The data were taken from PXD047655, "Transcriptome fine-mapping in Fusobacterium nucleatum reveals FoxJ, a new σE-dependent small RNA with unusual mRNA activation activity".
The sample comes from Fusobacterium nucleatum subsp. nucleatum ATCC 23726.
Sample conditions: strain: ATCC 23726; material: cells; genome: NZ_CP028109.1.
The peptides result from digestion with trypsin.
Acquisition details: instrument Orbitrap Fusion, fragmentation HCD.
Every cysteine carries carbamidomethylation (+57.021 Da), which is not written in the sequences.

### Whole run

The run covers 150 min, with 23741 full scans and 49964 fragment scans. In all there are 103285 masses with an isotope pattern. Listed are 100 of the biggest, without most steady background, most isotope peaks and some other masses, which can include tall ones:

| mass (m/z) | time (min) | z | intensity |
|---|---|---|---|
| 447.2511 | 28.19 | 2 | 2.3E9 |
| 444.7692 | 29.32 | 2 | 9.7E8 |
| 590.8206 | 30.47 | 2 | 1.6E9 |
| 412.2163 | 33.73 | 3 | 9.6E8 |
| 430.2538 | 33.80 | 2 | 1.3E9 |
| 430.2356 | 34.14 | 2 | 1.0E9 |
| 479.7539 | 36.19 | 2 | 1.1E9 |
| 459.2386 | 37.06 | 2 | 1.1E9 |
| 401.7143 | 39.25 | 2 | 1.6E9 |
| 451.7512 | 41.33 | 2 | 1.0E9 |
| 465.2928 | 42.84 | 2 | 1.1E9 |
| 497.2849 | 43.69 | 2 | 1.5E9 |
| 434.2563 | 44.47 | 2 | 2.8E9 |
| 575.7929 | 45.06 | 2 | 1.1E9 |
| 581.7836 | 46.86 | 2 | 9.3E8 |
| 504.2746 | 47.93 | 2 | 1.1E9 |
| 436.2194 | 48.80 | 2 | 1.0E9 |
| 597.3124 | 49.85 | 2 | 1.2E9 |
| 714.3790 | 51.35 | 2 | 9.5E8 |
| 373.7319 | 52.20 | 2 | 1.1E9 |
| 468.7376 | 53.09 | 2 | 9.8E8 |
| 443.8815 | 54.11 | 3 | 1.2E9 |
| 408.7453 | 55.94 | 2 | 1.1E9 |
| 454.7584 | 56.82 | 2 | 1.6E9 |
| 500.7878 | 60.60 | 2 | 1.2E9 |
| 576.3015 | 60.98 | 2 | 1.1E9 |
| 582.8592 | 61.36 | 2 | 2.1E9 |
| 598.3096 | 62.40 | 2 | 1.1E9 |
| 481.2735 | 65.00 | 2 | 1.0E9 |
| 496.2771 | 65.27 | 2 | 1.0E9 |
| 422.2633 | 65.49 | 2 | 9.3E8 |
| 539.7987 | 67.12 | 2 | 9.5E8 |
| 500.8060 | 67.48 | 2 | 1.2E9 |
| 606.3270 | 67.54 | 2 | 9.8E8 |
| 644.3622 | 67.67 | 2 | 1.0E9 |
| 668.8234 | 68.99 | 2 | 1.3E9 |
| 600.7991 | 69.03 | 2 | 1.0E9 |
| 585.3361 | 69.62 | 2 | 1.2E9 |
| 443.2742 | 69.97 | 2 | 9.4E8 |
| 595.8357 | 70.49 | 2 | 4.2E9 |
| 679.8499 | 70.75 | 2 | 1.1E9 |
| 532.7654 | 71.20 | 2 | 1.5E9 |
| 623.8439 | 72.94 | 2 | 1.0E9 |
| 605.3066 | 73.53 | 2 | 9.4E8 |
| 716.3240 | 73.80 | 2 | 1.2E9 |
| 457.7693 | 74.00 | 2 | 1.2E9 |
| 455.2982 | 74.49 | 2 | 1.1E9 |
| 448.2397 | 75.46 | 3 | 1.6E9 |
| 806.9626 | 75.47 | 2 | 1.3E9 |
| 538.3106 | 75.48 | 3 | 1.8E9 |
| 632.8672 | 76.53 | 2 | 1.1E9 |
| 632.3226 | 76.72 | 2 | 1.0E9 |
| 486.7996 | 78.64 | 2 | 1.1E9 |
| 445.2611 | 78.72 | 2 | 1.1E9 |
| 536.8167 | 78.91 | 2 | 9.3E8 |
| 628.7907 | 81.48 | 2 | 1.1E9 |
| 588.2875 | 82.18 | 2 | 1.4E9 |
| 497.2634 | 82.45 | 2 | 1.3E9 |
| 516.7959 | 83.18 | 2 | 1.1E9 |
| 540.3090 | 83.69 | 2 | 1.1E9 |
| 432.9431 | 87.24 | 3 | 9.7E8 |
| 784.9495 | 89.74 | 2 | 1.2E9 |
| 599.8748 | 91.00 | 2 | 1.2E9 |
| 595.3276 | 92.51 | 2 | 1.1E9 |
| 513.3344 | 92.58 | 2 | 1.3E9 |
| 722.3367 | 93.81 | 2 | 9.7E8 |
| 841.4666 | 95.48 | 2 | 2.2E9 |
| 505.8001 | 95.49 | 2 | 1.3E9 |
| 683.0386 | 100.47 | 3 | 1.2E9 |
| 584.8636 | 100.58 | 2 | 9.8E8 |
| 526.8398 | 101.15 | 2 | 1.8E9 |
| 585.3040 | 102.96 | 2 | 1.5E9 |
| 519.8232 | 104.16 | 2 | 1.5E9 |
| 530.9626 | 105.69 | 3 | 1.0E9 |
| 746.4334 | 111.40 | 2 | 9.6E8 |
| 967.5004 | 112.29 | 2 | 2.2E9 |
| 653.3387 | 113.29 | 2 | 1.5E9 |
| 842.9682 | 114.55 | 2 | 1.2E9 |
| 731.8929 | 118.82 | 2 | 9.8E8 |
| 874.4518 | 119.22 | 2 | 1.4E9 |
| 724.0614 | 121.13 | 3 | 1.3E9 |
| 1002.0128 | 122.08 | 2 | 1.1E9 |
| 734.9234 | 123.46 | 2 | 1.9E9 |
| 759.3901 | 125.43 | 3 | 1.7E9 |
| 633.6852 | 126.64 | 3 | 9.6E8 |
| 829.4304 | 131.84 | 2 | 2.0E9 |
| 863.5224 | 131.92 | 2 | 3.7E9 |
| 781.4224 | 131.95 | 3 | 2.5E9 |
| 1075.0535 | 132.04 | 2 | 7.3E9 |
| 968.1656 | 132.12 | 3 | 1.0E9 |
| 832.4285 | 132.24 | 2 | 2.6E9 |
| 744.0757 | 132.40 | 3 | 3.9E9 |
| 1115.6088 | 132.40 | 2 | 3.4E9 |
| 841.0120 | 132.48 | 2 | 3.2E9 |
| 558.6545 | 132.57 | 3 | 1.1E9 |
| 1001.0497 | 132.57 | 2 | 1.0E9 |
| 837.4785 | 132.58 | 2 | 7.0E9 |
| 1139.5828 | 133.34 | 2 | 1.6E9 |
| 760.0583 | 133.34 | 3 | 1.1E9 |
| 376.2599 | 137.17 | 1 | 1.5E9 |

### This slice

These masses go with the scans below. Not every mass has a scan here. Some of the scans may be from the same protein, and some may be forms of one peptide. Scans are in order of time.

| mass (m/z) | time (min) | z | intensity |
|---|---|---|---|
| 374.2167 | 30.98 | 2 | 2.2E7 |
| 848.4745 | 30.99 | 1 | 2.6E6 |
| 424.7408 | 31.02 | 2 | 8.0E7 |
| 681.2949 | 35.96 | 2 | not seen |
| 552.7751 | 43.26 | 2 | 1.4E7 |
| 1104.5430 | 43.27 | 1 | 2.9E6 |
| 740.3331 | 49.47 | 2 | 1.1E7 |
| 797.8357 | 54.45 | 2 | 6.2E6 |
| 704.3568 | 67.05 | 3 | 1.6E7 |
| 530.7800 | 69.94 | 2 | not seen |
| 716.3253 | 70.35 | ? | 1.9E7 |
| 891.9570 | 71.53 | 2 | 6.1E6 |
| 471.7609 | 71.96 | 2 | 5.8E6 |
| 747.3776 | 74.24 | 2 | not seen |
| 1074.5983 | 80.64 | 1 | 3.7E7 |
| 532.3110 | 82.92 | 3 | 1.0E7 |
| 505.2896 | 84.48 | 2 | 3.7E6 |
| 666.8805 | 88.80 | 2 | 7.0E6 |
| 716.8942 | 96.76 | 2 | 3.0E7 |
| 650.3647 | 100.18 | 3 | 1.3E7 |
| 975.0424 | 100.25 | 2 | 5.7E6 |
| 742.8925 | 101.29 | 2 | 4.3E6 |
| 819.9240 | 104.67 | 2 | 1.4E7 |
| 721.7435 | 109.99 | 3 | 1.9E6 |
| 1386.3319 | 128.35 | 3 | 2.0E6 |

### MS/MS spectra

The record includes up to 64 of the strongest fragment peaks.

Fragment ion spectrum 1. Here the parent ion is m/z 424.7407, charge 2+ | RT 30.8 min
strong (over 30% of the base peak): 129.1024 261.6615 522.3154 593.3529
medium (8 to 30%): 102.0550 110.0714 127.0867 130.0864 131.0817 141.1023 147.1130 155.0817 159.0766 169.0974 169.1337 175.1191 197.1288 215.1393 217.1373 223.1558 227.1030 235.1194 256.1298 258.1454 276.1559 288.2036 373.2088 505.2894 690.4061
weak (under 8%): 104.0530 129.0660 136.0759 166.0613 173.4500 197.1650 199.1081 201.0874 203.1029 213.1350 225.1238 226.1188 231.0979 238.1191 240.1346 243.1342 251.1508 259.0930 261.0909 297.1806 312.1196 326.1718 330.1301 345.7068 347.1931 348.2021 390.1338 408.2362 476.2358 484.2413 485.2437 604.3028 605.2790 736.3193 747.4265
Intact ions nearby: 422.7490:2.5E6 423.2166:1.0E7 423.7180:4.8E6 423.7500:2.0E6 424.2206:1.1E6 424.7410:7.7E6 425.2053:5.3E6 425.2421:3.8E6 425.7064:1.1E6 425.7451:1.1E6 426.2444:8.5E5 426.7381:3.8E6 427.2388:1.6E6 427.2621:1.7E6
Peptide call: TGPAPHIR
Confidence in the match: firm
Annotated peaks:
* 110.0714 = imm. H
* 127.0867 = GP-CO internal
* 131.0817 = a_2
* 141.1023 = PA-CO internal
* 155.0817 = GP internal
* 159.0766 = b_2
* 169.0974 = PA internal
* 175.1191 = y_1
* 223.1558 = HI-CO internal
* 226.1188 = GPA internal
* 235.1194 = PH internal
* 238.1191 = b_3-H2O
* 251.1508 = HI internal
* 256.1298 = b_3
* 261.6615 = y_4(2+)
* 288.2036 = y_2
* 297.1806 = y_5(2+)
* 345.7068 = y_6(2+)
* 348.2021 = PHI internal
* 408.2362 = y_3-NH3
* 505.2894 = y_4-NH3
* 522.3154 = y_4
* 593.3529 = y_5
* 690.4061 = y_6
* 747.4265 = y_7

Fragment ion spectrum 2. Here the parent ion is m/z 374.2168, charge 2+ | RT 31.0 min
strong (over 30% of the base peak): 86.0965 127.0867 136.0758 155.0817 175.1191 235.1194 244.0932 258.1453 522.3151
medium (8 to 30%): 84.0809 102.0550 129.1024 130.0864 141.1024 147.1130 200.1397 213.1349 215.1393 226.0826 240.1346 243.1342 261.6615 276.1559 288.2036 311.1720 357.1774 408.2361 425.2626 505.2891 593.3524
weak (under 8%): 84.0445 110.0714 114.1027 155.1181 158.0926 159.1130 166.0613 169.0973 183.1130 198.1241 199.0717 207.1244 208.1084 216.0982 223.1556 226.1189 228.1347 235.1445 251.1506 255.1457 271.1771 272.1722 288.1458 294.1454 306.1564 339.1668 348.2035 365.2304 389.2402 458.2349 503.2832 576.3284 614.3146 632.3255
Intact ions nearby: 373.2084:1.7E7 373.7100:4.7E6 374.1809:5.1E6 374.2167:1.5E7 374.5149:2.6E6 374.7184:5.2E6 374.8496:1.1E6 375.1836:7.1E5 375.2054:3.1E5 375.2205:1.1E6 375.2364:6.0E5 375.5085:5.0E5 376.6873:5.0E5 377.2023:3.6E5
Compared with scan 1, this peptide measures about 101.05 Da lighter. Recurring here: that scan's y_1, y_2, y_4, y_4(2+) and y_5. Moved by the same mass: scan 1's b_3 to 155.0817 (b_2 here).
Peptide call: GPAPHIR
Confidence in the match: firm
Annotated peaks:
* 86.0965 = imm. L/I
* 110.0714 = imm. H
* 127.0867 = a_2
* 141.1024 = PA-CO internal
* 155.0817 = b_2
* 158.0926 = y_1-NH3
* 169.0973 = PA internal
* 175.1191 = y_1
* 198.1241 = a_3
* 207.1244 = PH-CO internal
* 208.1084 = b_3-H2O
* 223.1556 = HI-CO internal
* 226.1189 = b_3
* 235.1194 = PH internal
* 251.1506 = HI internal
* 261.6615 = y_4(2+)
* 271.1771 = y_2-NH3
* 288.2036 = y_2
* 306.1564 = APH internal
* 348.2035 = PHI internal
* 408.2361 = y_3-NH3
* 425.2626 = y_3
* 505.2891 = y_4-NH3
* 522.3151 = y_4
* 576.3284 = y_5-NH3
* 593.3524 = y_5

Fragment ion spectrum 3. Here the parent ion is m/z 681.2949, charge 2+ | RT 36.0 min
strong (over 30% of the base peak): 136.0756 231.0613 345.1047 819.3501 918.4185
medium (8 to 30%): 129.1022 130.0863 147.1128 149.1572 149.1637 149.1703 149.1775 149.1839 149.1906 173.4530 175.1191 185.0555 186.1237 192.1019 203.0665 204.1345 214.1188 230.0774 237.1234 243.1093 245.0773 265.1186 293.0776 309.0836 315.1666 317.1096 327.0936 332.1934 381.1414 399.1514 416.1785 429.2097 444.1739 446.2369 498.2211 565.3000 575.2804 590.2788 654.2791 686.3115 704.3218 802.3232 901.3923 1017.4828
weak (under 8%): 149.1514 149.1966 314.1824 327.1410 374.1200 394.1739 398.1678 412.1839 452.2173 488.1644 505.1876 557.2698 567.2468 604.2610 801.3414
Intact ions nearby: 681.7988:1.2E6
Peptide call: DDNVVDEENQGK
Confidence in the match: firm
Annotated peaks:
* 129.1022 = y_1-H2O
* 130.0863 = y_1-NH3
* 147.1128 = y_1
* 186.1237 = y_2-H2O
* 203.0665 = a_2
* 204.1345 = y_2
* 214.1188 = NV internal
* 230.0774 = DN internal
* 231.0613 = b_2
* 243.1093 = NQ internal
* 245.0773 = DE internal
* 314.1824 = y_3-H2O
* 315.1666 = y_3-NH3
* 317.1096 = a_3
* 327.0936 = b_3-H2O
* 332.1934 = y_3
* 345.1047 = b_3
* 374.1200 = DEE internal
* 416.1785 = a_4
* 429.2097 = y_4-NH3
* 444.1739 = b_4
* 446.2369 = y_4
* 488.1644 = DEEN internal
* 557.2698 = y_5-H2O
* 575.2804 = y_5
* 686.3115 = y_6-H2O
* 704.3218 = y_6
* 801.3414 = y_7-H2O
* 802.3232 = y_7-NH3
* 819.3501 = y_7
* 901.3923 = y_8-NH3
* 918.4185 = y_8
* 1017.4828 = y_9

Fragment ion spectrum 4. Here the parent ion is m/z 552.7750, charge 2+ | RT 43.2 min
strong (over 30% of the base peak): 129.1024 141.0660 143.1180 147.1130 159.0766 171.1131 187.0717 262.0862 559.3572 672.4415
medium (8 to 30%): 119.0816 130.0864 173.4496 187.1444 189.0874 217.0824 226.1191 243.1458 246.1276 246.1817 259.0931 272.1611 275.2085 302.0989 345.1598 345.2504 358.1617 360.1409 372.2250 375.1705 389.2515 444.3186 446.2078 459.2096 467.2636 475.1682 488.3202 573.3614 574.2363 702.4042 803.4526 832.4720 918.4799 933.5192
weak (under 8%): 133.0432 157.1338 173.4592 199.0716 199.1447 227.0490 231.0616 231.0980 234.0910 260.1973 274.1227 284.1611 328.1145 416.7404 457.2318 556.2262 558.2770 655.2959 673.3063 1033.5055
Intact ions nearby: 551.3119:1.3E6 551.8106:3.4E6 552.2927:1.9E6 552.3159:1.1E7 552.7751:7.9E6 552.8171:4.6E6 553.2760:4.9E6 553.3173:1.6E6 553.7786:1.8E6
Peptide call: ADDTEEVVVK
Confidence in the match: firm
Annotated peaks:
* 129.1024 = y_1-H2O
* 130.0864 = y_1-NH3
* 147.1130 = y_1
* 159.0766 = a_2
* 187.0717 = b_2
* 246.1817 = y_2
* 302.0989 = b_3
* 345.2504 = y_3
* 358.1617 = EEV internal
* 360.1409 = TEE internal
* 444.3186 = y_4
* 457.2318 = EEVV internal
* 459.2096 = TEEV internal
* 475.1682 = DTEE internal
* 573.3614 = y_5
* 702.4042 = y_6
* 803.4526 = y_7
* 918.4799 = y_8
* 1033.5055 = y_9
Probable second peptide in the scan: GITCIAVNKK [z=2] - b_2 171.1131, b_3 272.1611, y_2 275.2085, y_3 389.2515, y_4 488.3202, y_5 559.3572, y_6 672.4415, y_7 832.4720, y_8 933.5192

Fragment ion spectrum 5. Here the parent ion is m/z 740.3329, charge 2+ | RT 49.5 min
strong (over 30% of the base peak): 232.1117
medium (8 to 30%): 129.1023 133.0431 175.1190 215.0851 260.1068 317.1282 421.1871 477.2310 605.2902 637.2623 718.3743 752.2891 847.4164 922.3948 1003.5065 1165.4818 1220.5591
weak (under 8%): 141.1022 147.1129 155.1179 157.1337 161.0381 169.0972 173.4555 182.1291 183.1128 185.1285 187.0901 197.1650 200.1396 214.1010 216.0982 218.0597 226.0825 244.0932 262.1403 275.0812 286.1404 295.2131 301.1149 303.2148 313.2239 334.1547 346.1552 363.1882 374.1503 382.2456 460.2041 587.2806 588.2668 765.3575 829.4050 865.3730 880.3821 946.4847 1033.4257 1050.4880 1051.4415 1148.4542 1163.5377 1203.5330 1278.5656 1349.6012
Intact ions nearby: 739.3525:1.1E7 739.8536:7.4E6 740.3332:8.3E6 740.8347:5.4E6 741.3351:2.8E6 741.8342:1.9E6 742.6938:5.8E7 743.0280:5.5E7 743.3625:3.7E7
Peptide call: CVGCGVELQNTDK
Confidence in the match: firm
Annotated peaks:
* 129.1023 = y_1-H2O
* 133.0431 = a_1
* 147.1129 = y_1
* 216.0982 = NT internal
* 218.0597 = GC internal
* 232.1117 = a_2
* 260.1068 = b_2
* 262.1403 = y_2
* 275.0812 = GCG internal
* 286.1404 = GVE internal
* 317.1282 = b_3
* 363.1882 = y_3
* 374.1503 = VGCG internal
* 460.2041 = y_4-NH3
* 477.2310 = y_4
* 587.2806 = y_5-H2O
* 588.2668 = y_5-NH3
* 605.2902 = y_5
* 718.3743 = y_6
* 829.4050 = y_7-H2O
* 847.4164 = y_7
* 946.4847 = y_8
* 1003.5065 = y_9
* 1163.5377 = y_10
* 1203.5330 = y_11-NH3
* 1220.5591 = y_11
Probable second peptide in the scan: KAINEGIDTDMDR [z=2] - y_1 175.1190, b_2 200.1396, b_3 313.2239, y_3 421.1871, y_5 637.2623, y_6 752.2891, y_7 865.3730, y_8 922.3948, y_9 1051.4415, y_10 1165.4818, y_11 1278.5656, y_12 1349.6012

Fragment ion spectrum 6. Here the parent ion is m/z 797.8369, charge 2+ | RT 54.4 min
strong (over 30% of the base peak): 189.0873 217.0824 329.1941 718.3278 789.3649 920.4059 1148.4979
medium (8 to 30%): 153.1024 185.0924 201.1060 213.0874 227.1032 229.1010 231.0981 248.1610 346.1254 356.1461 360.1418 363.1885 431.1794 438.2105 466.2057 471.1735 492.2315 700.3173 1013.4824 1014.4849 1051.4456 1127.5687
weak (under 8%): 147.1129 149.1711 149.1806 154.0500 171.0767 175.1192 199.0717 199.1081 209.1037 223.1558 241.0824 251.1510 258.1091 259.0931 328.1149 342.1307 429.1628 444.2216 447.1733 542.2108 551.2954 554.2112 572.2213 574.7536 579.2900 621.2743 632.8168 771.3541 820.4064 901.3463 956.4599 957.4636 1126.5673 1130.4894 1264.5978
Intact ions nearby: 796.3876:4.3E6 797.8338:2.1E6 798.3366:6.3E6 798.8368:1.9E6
Peptide call: SEETPMMAPEEDTK
Confidence in the match: firm
Annotated peaks:
* 147.1129 = y_1
* 189.0873 = a_2
* 199.0717 = b_2-H2O
* 199.1081 = TP internal
* 201.1060 = PM-CO internal
* 213.0874 = ET-H2O internal
* 217.0824 = b_2
* 227.1032 = PE internal
* 229.1010 = PM internal
* 231.0981 = ET internal
* 241.0824 = EE-H2O internal
* 248.1610 = y_2
* 259.0931 = EE internal
* 328.1149 = b_3-H2O
* 342.1307 = EET-H2O internal
* 346.1254 = b_3
* 356.1461 = PEE internal
* 360.1418 = EET internal
* 363.1885 = y_3
* 429.1628 = b_4-H2O
* 431.1794 = PMMA internal
* 447.1733 = b_4
* 471.1735 = PEED internal
* 492.2315 = y_4
* 572.2213 = PEEDT internal
* 574.7536 = y_10(2+)
* 621.2743 = y_5
* 700.3173 = y_6-H2O
* 718.3278 = y_6
* 771.3541 = y_7-H2O
* 789.3649 = y_7
* 920.4059 = y_8
* 1051.4456 = y_9
* 1130.4894 = y_10-H2O
* 1148.4979 = y_10

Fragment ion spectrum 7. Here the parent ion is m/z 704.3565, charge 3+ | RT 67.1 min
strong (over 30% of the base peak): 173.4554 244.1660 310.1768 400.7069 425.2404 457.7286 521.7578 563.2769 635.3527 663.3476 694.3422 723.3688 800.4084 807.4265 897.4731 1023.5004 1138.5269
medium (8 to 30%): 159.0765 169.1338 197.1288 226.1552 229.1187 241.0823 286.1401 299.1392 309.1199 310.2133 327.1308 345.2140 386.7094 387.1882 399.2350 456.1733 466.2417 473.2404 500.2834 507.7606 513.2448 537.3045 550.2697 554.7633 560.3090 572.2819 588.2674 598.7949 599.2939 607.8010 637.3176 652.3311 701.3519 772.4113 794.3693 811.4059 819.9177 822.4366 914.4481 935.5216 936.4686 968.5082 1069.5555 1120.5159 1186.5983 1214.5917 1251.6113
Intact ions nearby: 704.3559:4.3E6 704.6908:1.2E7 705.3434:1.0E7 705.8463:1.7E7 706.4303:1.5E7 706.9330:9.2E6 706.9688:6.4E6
Peptide call: RLETYHNQTAPVLDYYK
Confidence in the match: firm
Annotated peaks:
* 169.1338 = PV-CO internal
* 197.1288 = PV internal
* 229.1187 = LD internal
* 310.1768 = y_2
* 310.2133 = PVL internal
* 399.2350 = b_3
* 400.7069 = b_6(2+)
* 425.2404 = PVLD internal
* 457.7286 = b_7(2+)
* 473.2404 = y_3
* 500.2834 = b_4
* 513.2448 = b_8-NH3(2+)
* 521.7578 = b_8(2+)
* 563.2769 = b_9-H2O(2+)
* 572.2819 = b_9(2+)
* 588.2674 = y_4
* 598.7949 = b_10-H2O(2+)
* 599.2939 = b_10-H2O(2+) isotope
* 607.8010 = b_10(2+)
* 635.3527 = a_5
* 663.3476 = b_5
* 701.3519 = y_5
* 772.4113 = a_6
* 800.4084 = b_6
* 811.4059 = b_14-NH3(2+)
* 819.9177 = b_14(2+)
* 897.4731 = y_7
* 914.4481 = b_7
* 968.5082 = y_8
* 1069.5555 = y_9
* 1186.5983 = a_10
* 1214.5917 = b_10
Probable second peptide in the scan: ESQELVADAYGVK [z=2] - y_5 537.3045, y_6 652.3311, y_7 723.3688, y_8 822.4366, y_9 935.5216

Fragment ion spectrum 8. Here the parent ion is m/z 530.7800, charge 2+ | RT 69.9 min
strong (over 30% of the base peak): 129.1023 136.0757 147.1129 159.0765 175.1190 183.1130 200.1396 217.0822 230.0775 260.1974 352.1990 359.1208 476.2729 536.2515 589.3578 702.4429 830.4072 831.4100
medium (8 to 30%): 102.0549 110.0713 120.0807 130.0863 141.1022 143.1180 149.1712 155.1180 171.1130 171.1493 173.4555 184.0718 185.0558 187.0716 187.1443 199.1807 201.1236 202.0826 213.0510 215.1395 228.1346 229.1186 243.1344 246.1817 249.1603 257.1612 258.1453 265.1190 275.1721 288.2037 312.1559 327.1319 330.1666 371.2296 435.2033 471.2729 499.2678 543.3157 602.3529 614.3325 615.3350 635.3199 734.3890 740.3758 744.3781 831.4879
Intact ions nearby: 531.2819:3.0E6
Peptide call: NDEIISELK
Confidence in the match: firm
Annotated peaks:
* 102.0549 = imm. E
* 129.1023 = y_1-H2O
* 130.0863 = y_1-NH3
* 147.1129 = y_1
* 202.0826 = a_2
* 213.0510 = b_2-NH3
* 230.0775 = b_2
* 260.1974 = y_2
* 312.1559 = ISE-H2O internal
* 330.1666 = ISE internal
* 359.1208 = b_3
* 371.2296 = y_3-H2O
* 476.2729 = y_4
* 589.3578 = y_5
* 702.4429 = y_6
* 831.4879 = y_7

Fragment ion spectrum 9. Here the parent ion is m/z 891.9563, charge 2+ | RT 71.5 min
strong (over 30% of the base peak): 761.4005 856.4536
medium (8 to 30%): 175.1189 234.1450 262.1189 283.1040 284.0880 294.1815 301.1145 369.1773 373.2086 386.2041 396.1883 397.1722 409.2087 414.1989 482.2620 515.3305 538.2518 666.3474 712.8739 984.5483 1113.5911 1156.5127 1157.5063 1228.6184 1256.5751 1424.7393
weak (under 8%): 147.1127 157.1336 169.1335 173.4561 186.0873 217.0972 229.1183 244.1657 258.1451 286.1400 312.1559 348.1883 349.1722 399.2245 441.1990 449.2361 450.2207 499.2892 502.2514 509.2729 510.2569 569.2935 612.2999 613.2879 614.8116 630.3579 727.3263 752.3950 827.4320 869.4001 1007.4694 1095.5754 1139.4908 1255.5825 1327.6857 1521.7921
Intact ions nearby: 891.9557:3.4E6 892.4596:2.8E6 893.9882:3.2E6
Peptide call: FNPPVDEKPEDLVQR
Confidence in the match: firm
Annotated peaks:
* 175.1189 = y_1
* 229.1183 = DL internal
* 258.1451 = EK internal
* 262.1189 = b_2
* 294.1815 = PPV internal
* 312.1559 = PVD internal
* 409.2087 = PPVD internal
* 441.1990 = PVDE internal
* 515.3305 = y_4
* 538.2518 = PPVDE internal
* 569.2935 = PVDEK internal
* 614.8116 = y_10(2+)
* 630.3579 = y_5
* 666.3474 = PPVDEK internal
* 712.8739 = y_12(2+)
* 752.3950 = y_13-H2O(2+)
* 761.4005 = y_13(2+)
* 856.4536 = y_7
* 984.5483 = y_8
* 1095.5754 = y_9-H2O
* 1113.5911 = y_9
* 1228.6184 = y_10
* 1327.6857 = y_11
* 1424.7393 = y_12
* 1521.7921 = y_13
Probable second peptide in the scan: QGDLIVGTEAADYTNSK [z=2] - y_1 147.1127, b_2 186.0873, y_2 234.1450, b_3 301.1145, y_3 348.1883, b_4 414.1989, y_4 449.2361, y_5 612.2999, y_6 727.3263, y_8 869.4001, y_11 1156.5127, y_12 1255.5825

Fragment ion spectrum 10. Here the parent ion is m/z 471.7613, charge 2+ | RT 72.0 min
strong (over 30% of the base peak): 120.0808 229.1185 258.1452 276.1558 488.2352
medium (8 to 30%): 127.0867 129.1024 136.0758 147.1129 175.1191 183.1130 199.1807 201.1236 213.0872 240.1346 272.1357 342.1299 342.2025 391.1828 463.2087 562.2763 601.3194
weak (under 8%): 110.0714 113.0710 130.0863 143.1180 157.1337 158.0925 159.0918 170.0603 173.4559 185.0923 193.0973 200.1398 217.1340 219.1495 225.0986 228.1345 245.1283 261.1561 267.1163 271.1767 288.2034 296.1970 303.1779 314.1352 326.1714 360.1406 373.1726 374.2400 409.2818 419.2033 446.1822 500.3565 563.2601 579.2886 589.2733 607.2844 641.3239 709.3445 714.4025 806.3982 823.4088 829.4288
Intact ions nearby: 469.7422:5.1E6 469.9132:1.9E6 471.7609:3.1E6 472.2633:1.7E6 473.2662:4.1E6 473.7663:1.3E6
Peptide call: LDLIPDEK
Confidence in the match: firm
Annotated peaks:
* 129.1024 = y_1-H2O
* 130.0863 = y_1-NH3
* 147.1129 = y_1
* 185.0923 = PD-CO internal
* 201.1236 = a_2
* 213.0872 = PD internal
* 229.1185 = b_2
* 258.1452 = y_2-H2O
* 276.1558 = y_2
* 326.1714 = IPD internal
* 342.1299 = PDE internal
* 342.2025 = b_3
* 373.1726 = y_3-H2O
* 391.1828 = y_3
* 488.2352 = y_4
* 601.3194 = y_5
* 714.4025 = y_6
* 829.4288 = y_7

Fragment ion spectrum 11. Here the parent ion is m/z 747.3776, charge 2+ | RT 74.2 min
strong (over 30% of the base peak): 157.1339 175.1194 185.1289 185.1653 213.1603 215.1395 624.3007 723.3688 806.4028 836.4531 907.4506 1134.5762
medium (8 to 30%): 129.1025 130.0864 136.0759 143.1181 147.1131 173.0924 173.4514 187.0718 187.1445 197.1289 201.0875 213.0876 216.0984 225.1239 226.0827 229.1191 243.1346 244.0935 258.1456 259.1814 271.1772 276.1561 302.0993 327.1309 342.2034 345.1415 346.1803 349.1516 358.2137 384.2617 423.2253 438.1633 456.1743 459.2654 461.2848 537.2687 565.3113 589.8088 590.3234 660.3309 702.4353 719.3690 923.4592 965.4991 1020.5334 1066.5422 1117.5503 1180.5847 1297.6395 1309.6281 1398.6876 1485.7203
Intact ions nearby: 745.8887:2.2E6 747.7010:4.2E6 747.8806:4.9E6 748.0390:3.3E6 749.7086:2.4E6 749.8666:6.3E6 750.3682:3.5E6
Peptide call: IAENTEIVSNFEK
Confidence in the match: firm
Annotated peaks:
* 129.1025 = y_1-H2O
* 130.0864 = y_1-NH3
* 147.1131 = y_1
* 157.1339 = a_2
* 185.1289 = b_2
* 258.1456 = y_2-H2O
* 276.1561 = y_2
* 327.1309 = ENT-H2O internal
* 342.2034 = EIV internal
* 345.1415 = ENT internal
* 349.1516 = SNF internal
* 423.2253 = y_3
* 537.2687 = y_4
* 624.3007 = y_5
* 723.3688 = y_6
* 836.4531 = y_7
* 965.4991 = y_8
* 1066.5422 = y_9
* 1180.5847 = y_10
* 1309.6281 = y_11

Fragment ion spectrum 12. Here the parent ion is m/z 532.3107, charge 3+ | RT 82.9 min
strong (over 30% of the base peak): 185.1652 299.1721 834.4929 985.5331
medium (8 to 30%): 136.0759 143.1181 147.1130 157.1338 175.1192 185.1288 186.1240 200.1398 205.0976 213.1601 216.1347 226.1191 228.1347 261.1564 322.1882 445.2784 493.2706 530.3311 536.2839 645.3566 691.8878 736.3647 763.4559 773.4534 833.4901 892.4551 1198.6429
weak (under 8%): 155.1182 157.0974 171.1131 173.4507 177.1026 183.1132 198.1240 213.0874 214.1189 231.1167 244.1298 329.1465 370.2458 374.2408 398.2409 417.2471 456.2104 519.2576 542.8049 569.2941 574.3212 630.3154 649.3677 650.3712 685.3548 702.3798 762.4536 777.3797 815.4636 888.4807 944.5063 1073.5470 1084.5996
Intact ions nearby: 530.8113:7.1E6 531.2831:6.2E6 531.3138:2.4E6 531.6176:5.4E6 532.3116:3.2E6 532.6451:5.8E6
Peptide call: VIALNVPDKDIIER
Confidence in the match: firm
Annotated peaks:
* 175.1192 = y_1
* 185.1652 = a_2
* 213.1601 = b_2
* 299.1721 = ALN internal
* 398.2409 = ALNV internal
* 417.2471 = y_3
* 456.2104 = PDKD internal
* 493.2706 = y_8(2+)
* 530.3311 = y_4
* 542.8049 = y_9(2+)
* 569.2941 = PDKDI internal
* 645.3566 = y_5
* 691.8878 = y_12(2+)
* 773.4534 = y_6
* 888.4807 = y_7
* 985.5331 = y_8
* 1084.5996 = y_9
* 1198.6429 = y_10
Probable second peptide in the scan: FGVSKEEIQEALNK [z=3] - y_1 147.1130, b_2 205.0976, y_2 261.1564, y_3 374.2408, y_4 445.2784, y_5 574.3212, y_6 702.3798, b_7 777.3797, y_7 815.4636, y_8 944.5063, y_9 1073.5470

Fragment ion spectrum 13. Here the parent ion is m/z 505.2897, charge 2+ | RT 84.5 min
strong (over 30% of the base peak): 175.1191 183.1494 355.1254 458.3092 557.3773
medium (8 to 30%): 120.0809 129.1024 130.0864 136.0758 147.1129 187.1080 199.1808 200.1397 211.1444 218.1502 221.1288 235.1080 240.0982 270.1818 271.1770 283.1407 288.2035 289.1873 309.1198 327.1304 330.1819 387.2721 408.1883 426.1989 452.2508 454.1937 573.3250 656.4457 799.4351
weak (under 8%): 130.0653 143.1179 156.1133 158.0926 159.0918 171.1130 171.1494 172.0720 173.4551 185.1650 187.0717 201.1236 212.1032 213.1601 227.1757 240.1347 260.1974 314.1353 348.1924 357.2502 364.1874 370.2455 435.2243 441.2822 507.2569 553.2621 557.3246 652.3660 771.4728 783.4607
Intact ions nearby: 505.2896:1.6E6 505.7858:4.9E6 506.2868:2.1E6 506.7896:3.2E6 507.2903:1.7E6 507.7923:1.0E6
Peptide call: PIFSIYAAK
Confidence in the match: good
Annotated peaks:
* 120.0809 = imm. F
* 129.1024 = y_1-H2O
* 130.0864 = y_1-NH3
* 136.0758 = imm. Y
* 147.1129 = y_1
* 183.1494 = a_2
* 200.1397 = y_2-H2O
* 201.1236 = y_2-NH3
* 211.1444 = b_2
* 218.1502 = y_2
* 271.1770 = y_3-H2O
* 289.1873 = y_3
* 330.1819 = IFS-H2O internal
* 348.1924 = IFS internal
* 364.1874 = SIY internal
* 435.2243 = y_4-NH3
* 452.2508 = y_4
* 652.3660 = y_6
* 799.4351 = y_7

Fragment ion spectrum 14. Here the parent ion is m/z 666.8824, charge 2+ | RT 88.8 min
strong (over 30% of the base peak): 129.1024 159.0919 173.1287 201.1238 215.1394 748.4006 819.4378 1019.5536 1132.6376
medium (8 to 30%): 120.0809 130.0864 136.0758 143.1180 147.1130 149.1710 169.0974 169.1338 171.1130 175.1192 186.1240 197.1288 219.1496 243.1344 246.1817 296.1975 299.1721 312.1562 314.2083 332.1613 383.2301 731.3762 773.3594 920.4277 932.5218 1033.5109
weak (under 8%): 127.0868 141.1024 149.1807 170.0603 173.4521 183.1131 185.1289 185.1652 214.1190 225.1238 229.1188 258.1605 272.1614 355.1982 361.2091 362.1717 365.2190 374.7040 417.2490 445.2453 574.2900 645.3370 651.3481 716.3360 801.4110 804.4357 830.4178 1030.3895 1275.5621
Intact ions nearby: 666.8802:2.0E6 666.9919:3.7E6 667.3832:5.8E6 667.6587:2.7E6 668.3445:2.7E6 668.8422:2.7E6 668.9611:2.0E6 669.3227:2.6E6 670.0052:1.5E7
Peptide call: TVISLAPAYIER
Confidence in the match: firm
Annotated peaks:
* 136.0758 = imm. Y
* 141.1024 = AP-CO internal
* 169.0974 = AP internal
* 173.1287 = a_2
* 175.1192 = y_1
* 183.1131 = b_2-H2O
* 185.1289 = LA internal
* 201.1238 = b_2
* 215.1394 = IE-CO internal
* 225.1238 = IE-H2O internal
* 243.1344 = IE internal
* 272.1614 = SLA internal
* 296.1975 = b_3-H2O
* 314.2083 = b_3
* 332.1613 = PAY internal
* 374.7040 = y_6(2+)
* 383.2301 = b_4-H2O
* 417.2490 = y_3
* 445.2453 = PAYI internal
* 574.2900 = PAYIE internal
* 651.3481 = y_5
* 731.3762 = y_6-NH3
* 748.4006 = y_6
* 819.4378 = y_7
* 932.5218 = y_8
* 1019.5536 = y_9
* 1132.6376 = y_10

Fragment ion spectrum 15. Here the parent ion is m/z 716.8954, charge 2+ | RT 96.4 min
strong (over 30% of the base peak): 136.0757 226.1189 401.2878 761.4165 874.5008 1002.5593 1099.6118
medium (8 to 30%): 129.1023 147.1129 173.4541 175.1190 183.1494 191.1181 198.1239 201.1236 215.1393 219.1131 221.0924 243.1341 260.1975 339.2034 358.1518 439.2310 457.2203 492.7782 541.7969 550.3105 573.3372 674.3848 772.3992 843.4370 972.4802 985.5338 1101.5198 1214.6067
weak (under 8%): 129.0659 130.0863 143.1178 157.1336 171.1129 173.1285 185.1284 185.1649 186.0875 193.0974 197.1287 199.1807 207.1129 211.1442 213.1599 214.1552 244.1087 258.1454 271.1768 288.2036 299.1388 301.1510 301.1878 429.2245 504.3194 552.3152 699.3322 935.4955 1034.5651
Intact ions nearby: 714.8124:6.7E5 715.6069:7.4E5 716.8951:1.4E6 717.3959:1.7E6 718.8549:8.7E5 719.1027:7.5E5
Peptide call: YGIPQISTGDILR
Confidence in the match: firm
Annotated peaks:
* 136.0757 = imm. Y
* 143.1178 = GI-CO internal
* 171.1129 = GI internal
* 173.1285 = IS-CO internal
* 175.1190 = y_1
* 183.1494 = IP-CO internal
* 193.0974 = a_2
* 198.1239 = PQ-CO internal
* 201.1236 = IS internal
* 211.1442 = IP internal
* 221.0924 = b_2
* 226.1189 = PQ internal
* 271.1768 = y_2-NH3
* 288.2036 = y_2
* 339.2034 = IPQ internal
* 401.2878 = y_3
* 492.7782 = y_9-H2O(2+)
* 541.7969 = y_10-NH3(2+)
* 550.3105 = y_10(2+)
* 573.3372 = y_5
* 674.3848 = y_6
* 761.4165 = y_7
* 874.5008 = y_8
* 985.5338 = y_9-NH3
* 1002.5593 = y_9
* 1099.6118 = y_10

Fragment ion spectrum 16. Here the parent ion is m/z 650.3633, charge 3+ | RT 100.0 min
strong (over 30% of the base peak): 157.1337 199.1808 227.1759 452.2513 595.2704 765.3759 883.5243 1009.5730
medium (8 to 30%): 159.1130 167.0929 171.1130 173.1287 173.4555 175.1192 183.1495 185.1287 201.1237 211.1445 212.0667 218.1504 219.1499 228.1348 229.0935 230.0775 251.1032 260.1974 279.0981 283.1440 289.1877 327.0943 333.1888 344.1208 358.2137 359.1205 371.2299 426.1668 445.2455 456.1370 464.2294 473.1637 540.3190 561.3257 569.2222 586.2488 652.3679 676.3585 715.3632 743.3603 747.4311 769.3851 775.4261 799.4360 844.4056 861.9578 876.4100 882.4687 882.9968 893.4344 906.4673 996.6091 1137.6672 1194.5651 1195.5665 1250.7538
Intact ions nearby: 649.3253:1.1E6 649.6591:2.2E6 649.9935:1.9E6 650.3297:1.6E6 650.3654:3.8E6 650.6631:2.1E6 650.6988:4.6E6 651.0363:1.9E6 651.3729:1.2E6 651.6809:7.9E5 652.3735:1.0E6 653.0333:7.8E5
Against scan 13, the neutral mass is about 939.50 Da heavier. Recurring here: scan 13's y_2, y_3, y_4, y_6 and y_7.
Peptide call: ILNNDEIKPIFSIYAAK
Confidence in the match: firm
Annotated peaks:
* 199.1808 = a_2
* 201.1237 = y_2-NH3
* 218.1504 = y_2
* 227.1759 = b_2
* 289.1877 = y_3
* 344.1208 = NND internal
* 358.2137 = PIF internal
* 359.1205 = NDE internal
* 371.2299 = EIK internal
* 445.2455 = PIFS internal
* 452.2513 = y_4
* 473.1637 = NNDE internal
* 652.3679 = y_6
* 799.4360 = y_7
* 861.9578 = y_15(2+)
* 1009.5730 = y_9
* 1137.6672 = y_10
* 1250.7538 = y_11

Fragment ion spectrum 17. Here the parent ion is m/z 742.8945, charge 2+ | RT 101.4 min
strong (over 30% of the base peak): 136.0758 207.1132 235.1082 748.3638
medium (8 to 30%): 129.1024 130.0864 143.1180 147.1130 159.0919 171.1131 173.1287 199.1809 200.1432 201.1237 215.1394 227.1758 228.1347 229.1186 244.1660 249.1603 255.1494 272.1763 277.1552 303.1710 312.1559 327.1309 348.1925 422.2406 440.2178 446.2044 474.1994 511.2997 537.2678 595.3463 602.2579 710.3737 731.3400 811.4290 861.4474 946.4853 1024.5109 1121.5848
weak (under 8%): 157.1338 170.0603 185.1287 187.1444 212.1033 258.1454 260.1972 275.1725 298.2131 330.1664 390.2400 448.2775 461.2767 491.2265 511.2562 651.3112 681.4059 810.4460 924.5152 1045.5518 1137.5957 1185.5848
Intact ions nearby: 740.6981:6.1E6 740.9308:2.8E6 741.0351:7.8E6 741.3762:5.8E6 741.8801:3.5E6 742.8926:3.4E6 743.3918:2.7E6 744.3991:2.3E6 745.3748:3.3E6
Peptide call: YAILYIPNDFQK
Confidence in the match: firm
Annotated peaks:
* 129.1024 = y_1-H2O
* 130.0864 = y_1-NH3
* 136.0758 = imm. Y
* 147.1130 = y_1
* 157.1338 = AI-CO internal
* 185.1287 = AI internal
* 199.1809 = IL-CO internal
* 207.1132 = a_2
* 212.1033 = PN internal
* 227.1758 = IL internal
* 235.1082 = b_2
* 249.1603 = LY-CO internal
* 258.1454 = y_2-NH3
* 275.1725 = y_2
* 277.1552 = LY internal
* 298.2131 = AIL internal
* 327.1309 = PND internal
* 348.1925 = b_3
* 390.2400 = ILY internal
* 422.2406 = y_3
* 440.2178 = IPND internal
* 461.2767 = b_4
* 474.1994 = PNDF internal
* 537.2678 = y_4
* 602.2579 = PNDFQ internal
* 651.3112 = y_5
* 731.3400 = y_6-NH3
* 748.3638 = y_6
* 861.4474 = y_7
* 1024.5109 = y_8
* 1137.5957 = y_9

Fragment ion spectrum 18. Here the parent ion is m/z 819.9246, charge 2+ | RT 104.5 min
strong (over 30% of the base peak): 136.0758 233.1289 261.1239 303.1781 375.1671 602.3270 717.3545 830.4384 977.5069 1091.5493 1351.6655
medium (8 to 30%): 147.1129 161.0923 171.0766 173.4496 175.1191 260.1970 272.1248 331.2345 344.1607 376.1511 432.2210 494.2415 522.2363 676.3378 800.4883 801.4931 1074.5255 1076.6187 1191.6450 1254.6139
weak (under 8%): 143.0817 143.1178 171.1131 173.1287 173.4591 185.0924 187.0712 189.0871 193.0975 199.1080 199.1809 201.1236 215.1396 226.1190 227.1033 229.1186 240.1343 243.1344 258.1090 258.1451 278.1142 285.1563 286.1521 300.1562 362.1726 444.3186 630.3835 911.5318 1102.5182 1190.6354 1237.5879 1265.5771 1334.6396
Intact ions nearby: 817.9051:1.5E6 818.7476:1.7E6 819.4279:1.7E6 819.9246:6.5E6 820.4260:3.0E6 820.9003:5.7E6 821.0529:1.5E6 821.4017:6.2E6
Peptide call: TSPYDFQGLGEIALK
Confidence in the match: good
Annotated peaks:
* 136.0758 = imm. Y
* 147.1129 = y_1
* 161.0923 = a_2
* 171.0766 = b_2-H2O
* 189.0871 = b_2
* 258.1451 = a_3
* 260.1970 = y_2
* 331.2345 = y_3
* 444.3186 = y_4
* 630.3835 = y_6
* 800.4883 = y_8
* 1190.6354 = y_11
Probable second peptide in the scan: STTPYNFLDGLEQR [z=2] - y_1 175.1191, y_2 303.1781, y_3 432.2210, y_5 602.3270, y_6 717.3545, y_7 830.4384, y_8 977.5069, y_9 1091.5493, y_10 1254.6139, y_11 1351.6655

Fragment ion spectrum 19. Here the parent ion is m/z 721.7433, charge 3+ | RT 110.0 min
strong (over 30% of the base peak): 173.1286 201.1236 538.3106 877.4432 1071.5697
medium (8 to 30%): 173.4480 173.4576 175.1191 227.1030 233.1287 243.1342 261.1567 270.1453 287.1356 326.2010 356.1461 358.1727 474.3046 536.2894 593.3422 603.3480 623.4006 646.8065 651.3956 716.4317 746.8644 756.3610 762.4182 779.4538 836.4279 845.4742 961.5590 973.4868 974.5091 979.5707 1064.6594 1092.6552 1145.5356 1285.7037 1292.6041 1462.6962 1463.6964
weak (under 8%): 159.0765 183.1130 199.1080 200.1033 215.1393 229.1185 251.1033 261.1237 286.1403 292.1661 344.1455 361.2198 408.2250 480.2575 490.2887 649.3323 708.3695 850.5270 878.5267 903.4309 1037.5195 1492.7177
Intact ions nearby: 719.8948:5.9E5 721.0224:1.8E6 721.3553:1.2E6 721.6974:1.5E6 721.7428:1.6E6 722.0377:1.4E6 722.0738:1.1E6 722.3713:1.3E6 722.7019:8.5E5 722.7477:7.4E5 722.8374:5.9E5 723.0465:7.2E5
Peptide call: RGPLNIQVTLPEEIEISVR
Confidence in the match: firm
Annotated peaks:
* 175.1191 = y_1
* 199.1080 = PE-CO internal
* 215.1393 = TL internal
* 227.1030 = PE internal
* 243.1342 = EI internal
* 326.2010 = b_6(2+)
* 356.1461 = PEE internal
* 361.2198 = y_3
* 474.3046 = y_4
* 490.2887 = b_9(2+)
* 536.2894 = y_9(2+)
* 538.3106 = b_5
* 603.3480 = y_5
* 623.4006 = a_6
* 651.3956 = b_6
* 716.4317 = y_6
* 779.4538 = b_7
* 845.4742 = y_7
* 850.5270 = a_8
* 878.5267 = b_8
* 961.5590 = b_9-H2O
* 974.5091 = y_8
* 979.5707 = b_9
* 1064.6594 = a_10
* 1071.5697 = y_9
* 1092.6552 = b_10
* 1285.7037 = y_11
Probable second peptide in the scan: SLSAQALSIFGDHQDIYAAR [z=3] - b_2 201.1236, y_4 480.2575, y_5 593.3422, y_6 708.3695, y_7 836.4279, y_8 973.4868, y_10 1145.5356, y_11 1292.6041, y_13 1492.7177

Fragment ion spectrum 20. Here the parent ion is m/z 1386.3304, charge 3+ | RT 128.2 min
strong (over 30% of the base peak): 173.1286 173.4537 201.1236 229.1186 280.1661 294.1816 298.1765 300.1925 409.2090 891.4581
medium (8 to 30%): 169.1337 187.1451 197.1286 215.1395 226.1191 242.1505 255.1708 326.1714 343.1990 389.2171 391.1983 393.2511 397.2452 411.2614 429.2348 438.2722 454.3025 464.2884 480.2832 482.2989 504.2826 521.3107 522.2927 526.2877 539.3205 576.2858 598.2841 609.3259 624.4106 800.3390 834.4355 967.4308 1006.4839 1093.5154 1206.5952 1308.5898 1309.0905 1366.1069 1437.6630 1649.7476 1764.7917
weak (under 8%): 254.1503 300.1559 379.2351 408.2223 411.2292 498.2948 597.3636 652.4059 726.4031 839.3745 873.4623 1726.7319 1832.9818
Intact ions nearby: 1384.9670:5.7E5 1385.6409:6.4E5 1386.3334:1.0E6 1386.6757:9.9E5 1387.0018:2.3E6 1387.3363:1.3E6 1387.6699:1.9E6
Peptide call: SLVEPVTLAGIFAGAN(+0.98)GAMVEVHENPDCALSDGPQSLDFK
Confidence in the match: fair
Could also be: SLVEPVTLAGIFAGANGAMVEVHEN(+0.98)PDCALSDGPQSLDFK, speculative
Annotated peaks (first sequence):
* 169.1337 = PV-CO internal
* 173.1286 = a_2
* 187.1451 = TL-CO internal
* 197.1286 = PV internal
* 201.1236 = b_2
* 215.1395 = TL internal
* 226.1191 = PQ internal
* 229.1186 = VE internal
* 242.1505 = LAG internal
* 280.1661 = PVT-H2O internal
* 294.1816 = y_2
* 298.1765 = PVT internal
* 300.1925 = b_3
* 326.1714 = VEP internal
* 343.1990 = TLAG internal
* 389.2171 = AGIF internal
* 391.1983 = y_3-H2O
* 409.2090 = y_3
* 411.2614 = PVTL internal
* 429.2348 = b_4
* 482.2989 = PVTLA internal
* 498.2948 = a_5
* 504.2826 = y_4-H2O
* 522.2927 = y_4
* 526.2877 = b_5
* 539.3205 = PVTLAG internal
* 609.3259 = y_5
* 726.4031 = b_7
* 834.4355 = y_7
* 891.4581 = y_8
* 1006.4839 = y_9
* 1093.5154 = y_10
* 1206.5952 = y_11
* 1308.5898 = y_24(2+)
* 1309.0905 = y_24(2+) isotope
* 1366.1069 = y_25(2+)
* 1437.6630 = y_13
* 1649.7476 = y_15

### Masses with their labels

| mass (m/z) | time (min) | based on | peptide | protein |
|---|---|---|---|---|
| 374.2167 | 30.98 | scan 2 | GPAPHIR | rnfD |
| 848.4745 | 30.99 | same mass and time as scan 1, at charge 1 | TGPAPHIR | rnfD |
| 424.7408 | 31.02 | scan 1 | TGPAPHIR | rnfD |
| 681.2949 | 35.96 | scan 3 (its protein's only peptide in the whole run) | DDNVVDEENQGK | Chloride transporter, ClC family (D5RFL9) (rests on one peptide) |
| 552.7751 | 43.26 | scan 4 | ADDTEEVVVK | adk |
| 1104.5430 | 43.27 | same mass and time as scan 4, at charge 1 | ADDTEEVVVK | adk |
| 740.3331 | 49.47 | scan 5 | CVGCGVELQNTDK | yqeH |
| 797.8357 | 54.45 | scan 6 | SEETPMMAPEEDTK | Lipoprotein (D5RBD2) |
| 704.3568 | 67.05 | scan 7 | RLETYHNQTAPVLDYYK | adk |
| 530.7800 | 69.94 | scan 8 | NDEIISELK | fadA |
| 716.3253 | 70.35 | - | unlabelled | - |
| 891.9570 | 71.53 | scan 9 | FNPPVDEKPEDLVQR | adk |
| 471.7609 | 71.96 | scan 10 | LDLIPDEK | yqeH |
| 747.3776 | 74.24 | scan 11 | IAENTEIVSNFEK | fadA |
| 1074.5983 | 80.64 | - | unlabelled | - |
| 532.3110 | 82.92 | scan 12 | VIALNVPDKDIIER | adk |
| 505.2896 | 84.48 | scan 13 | PIFSIYAAK | yqeH |
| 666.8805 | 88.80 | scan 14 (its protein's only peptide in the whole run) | TVISLAPAYIER | lpxK (rests on one peptide) |
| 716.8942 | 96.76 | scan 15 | YGIPQISTGDILR | adk |
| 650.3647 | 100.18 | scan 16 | ILNNDEIKPIFSIYAAK | yqeH |
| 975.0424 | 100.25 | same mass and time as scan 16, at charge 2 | ILNNDEIKPIFSIYAAK | yqeH |
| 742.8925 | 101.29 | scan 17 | YAILYIPNDFQK | aroF |
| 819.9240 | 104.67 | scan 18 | TSPYDFQGLGEIALK | aroF |
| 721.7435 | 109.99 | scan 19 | RGPLNIQVTLPEEIEISVR | yqeH |
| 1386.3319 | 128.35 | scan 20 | SLVEPVTLAGIFAGAN(+0.98)GAMVEVHENPDCALSDGPQSLDFK (uncertain) | aroF |

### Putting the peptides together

- Scans 1 and 2: 2 peptides of Ion-translocating oxidoreductase complex subunit D (rnfD, D5RF79). These scans cover residues 7-14 of its 314 residues.
- Scans 4, 7, 9, 12 and 15: 5 peptides of Adenylate kinase (adk, Q8RE31). These scans cover residues 27-39, 113-126 and 144-185 of its 211 residues.
- Scans 5, 10, 13, 16 and 19: 5 peptides of Ribosome biogenesis GTPase YqeH (yqeH, D5RCM8). These scans cover residues 5-17, 104-111, 262-278 and 340-358 of its 366 residues.
- Scans 8 and 11: 2 peptides of Adhesion protein FadA (fadA, D5REK7). These scans cover residues 19-27 and 106-118 of its 123 residues.
- Scans 17, 18 and 20: 3 peptides of 3-deoxy-7-phosphoheptulonate synthase (aroF, D5RB66). These scans cover residues 36-47, 131-145 and 275-314 of its 334 residues.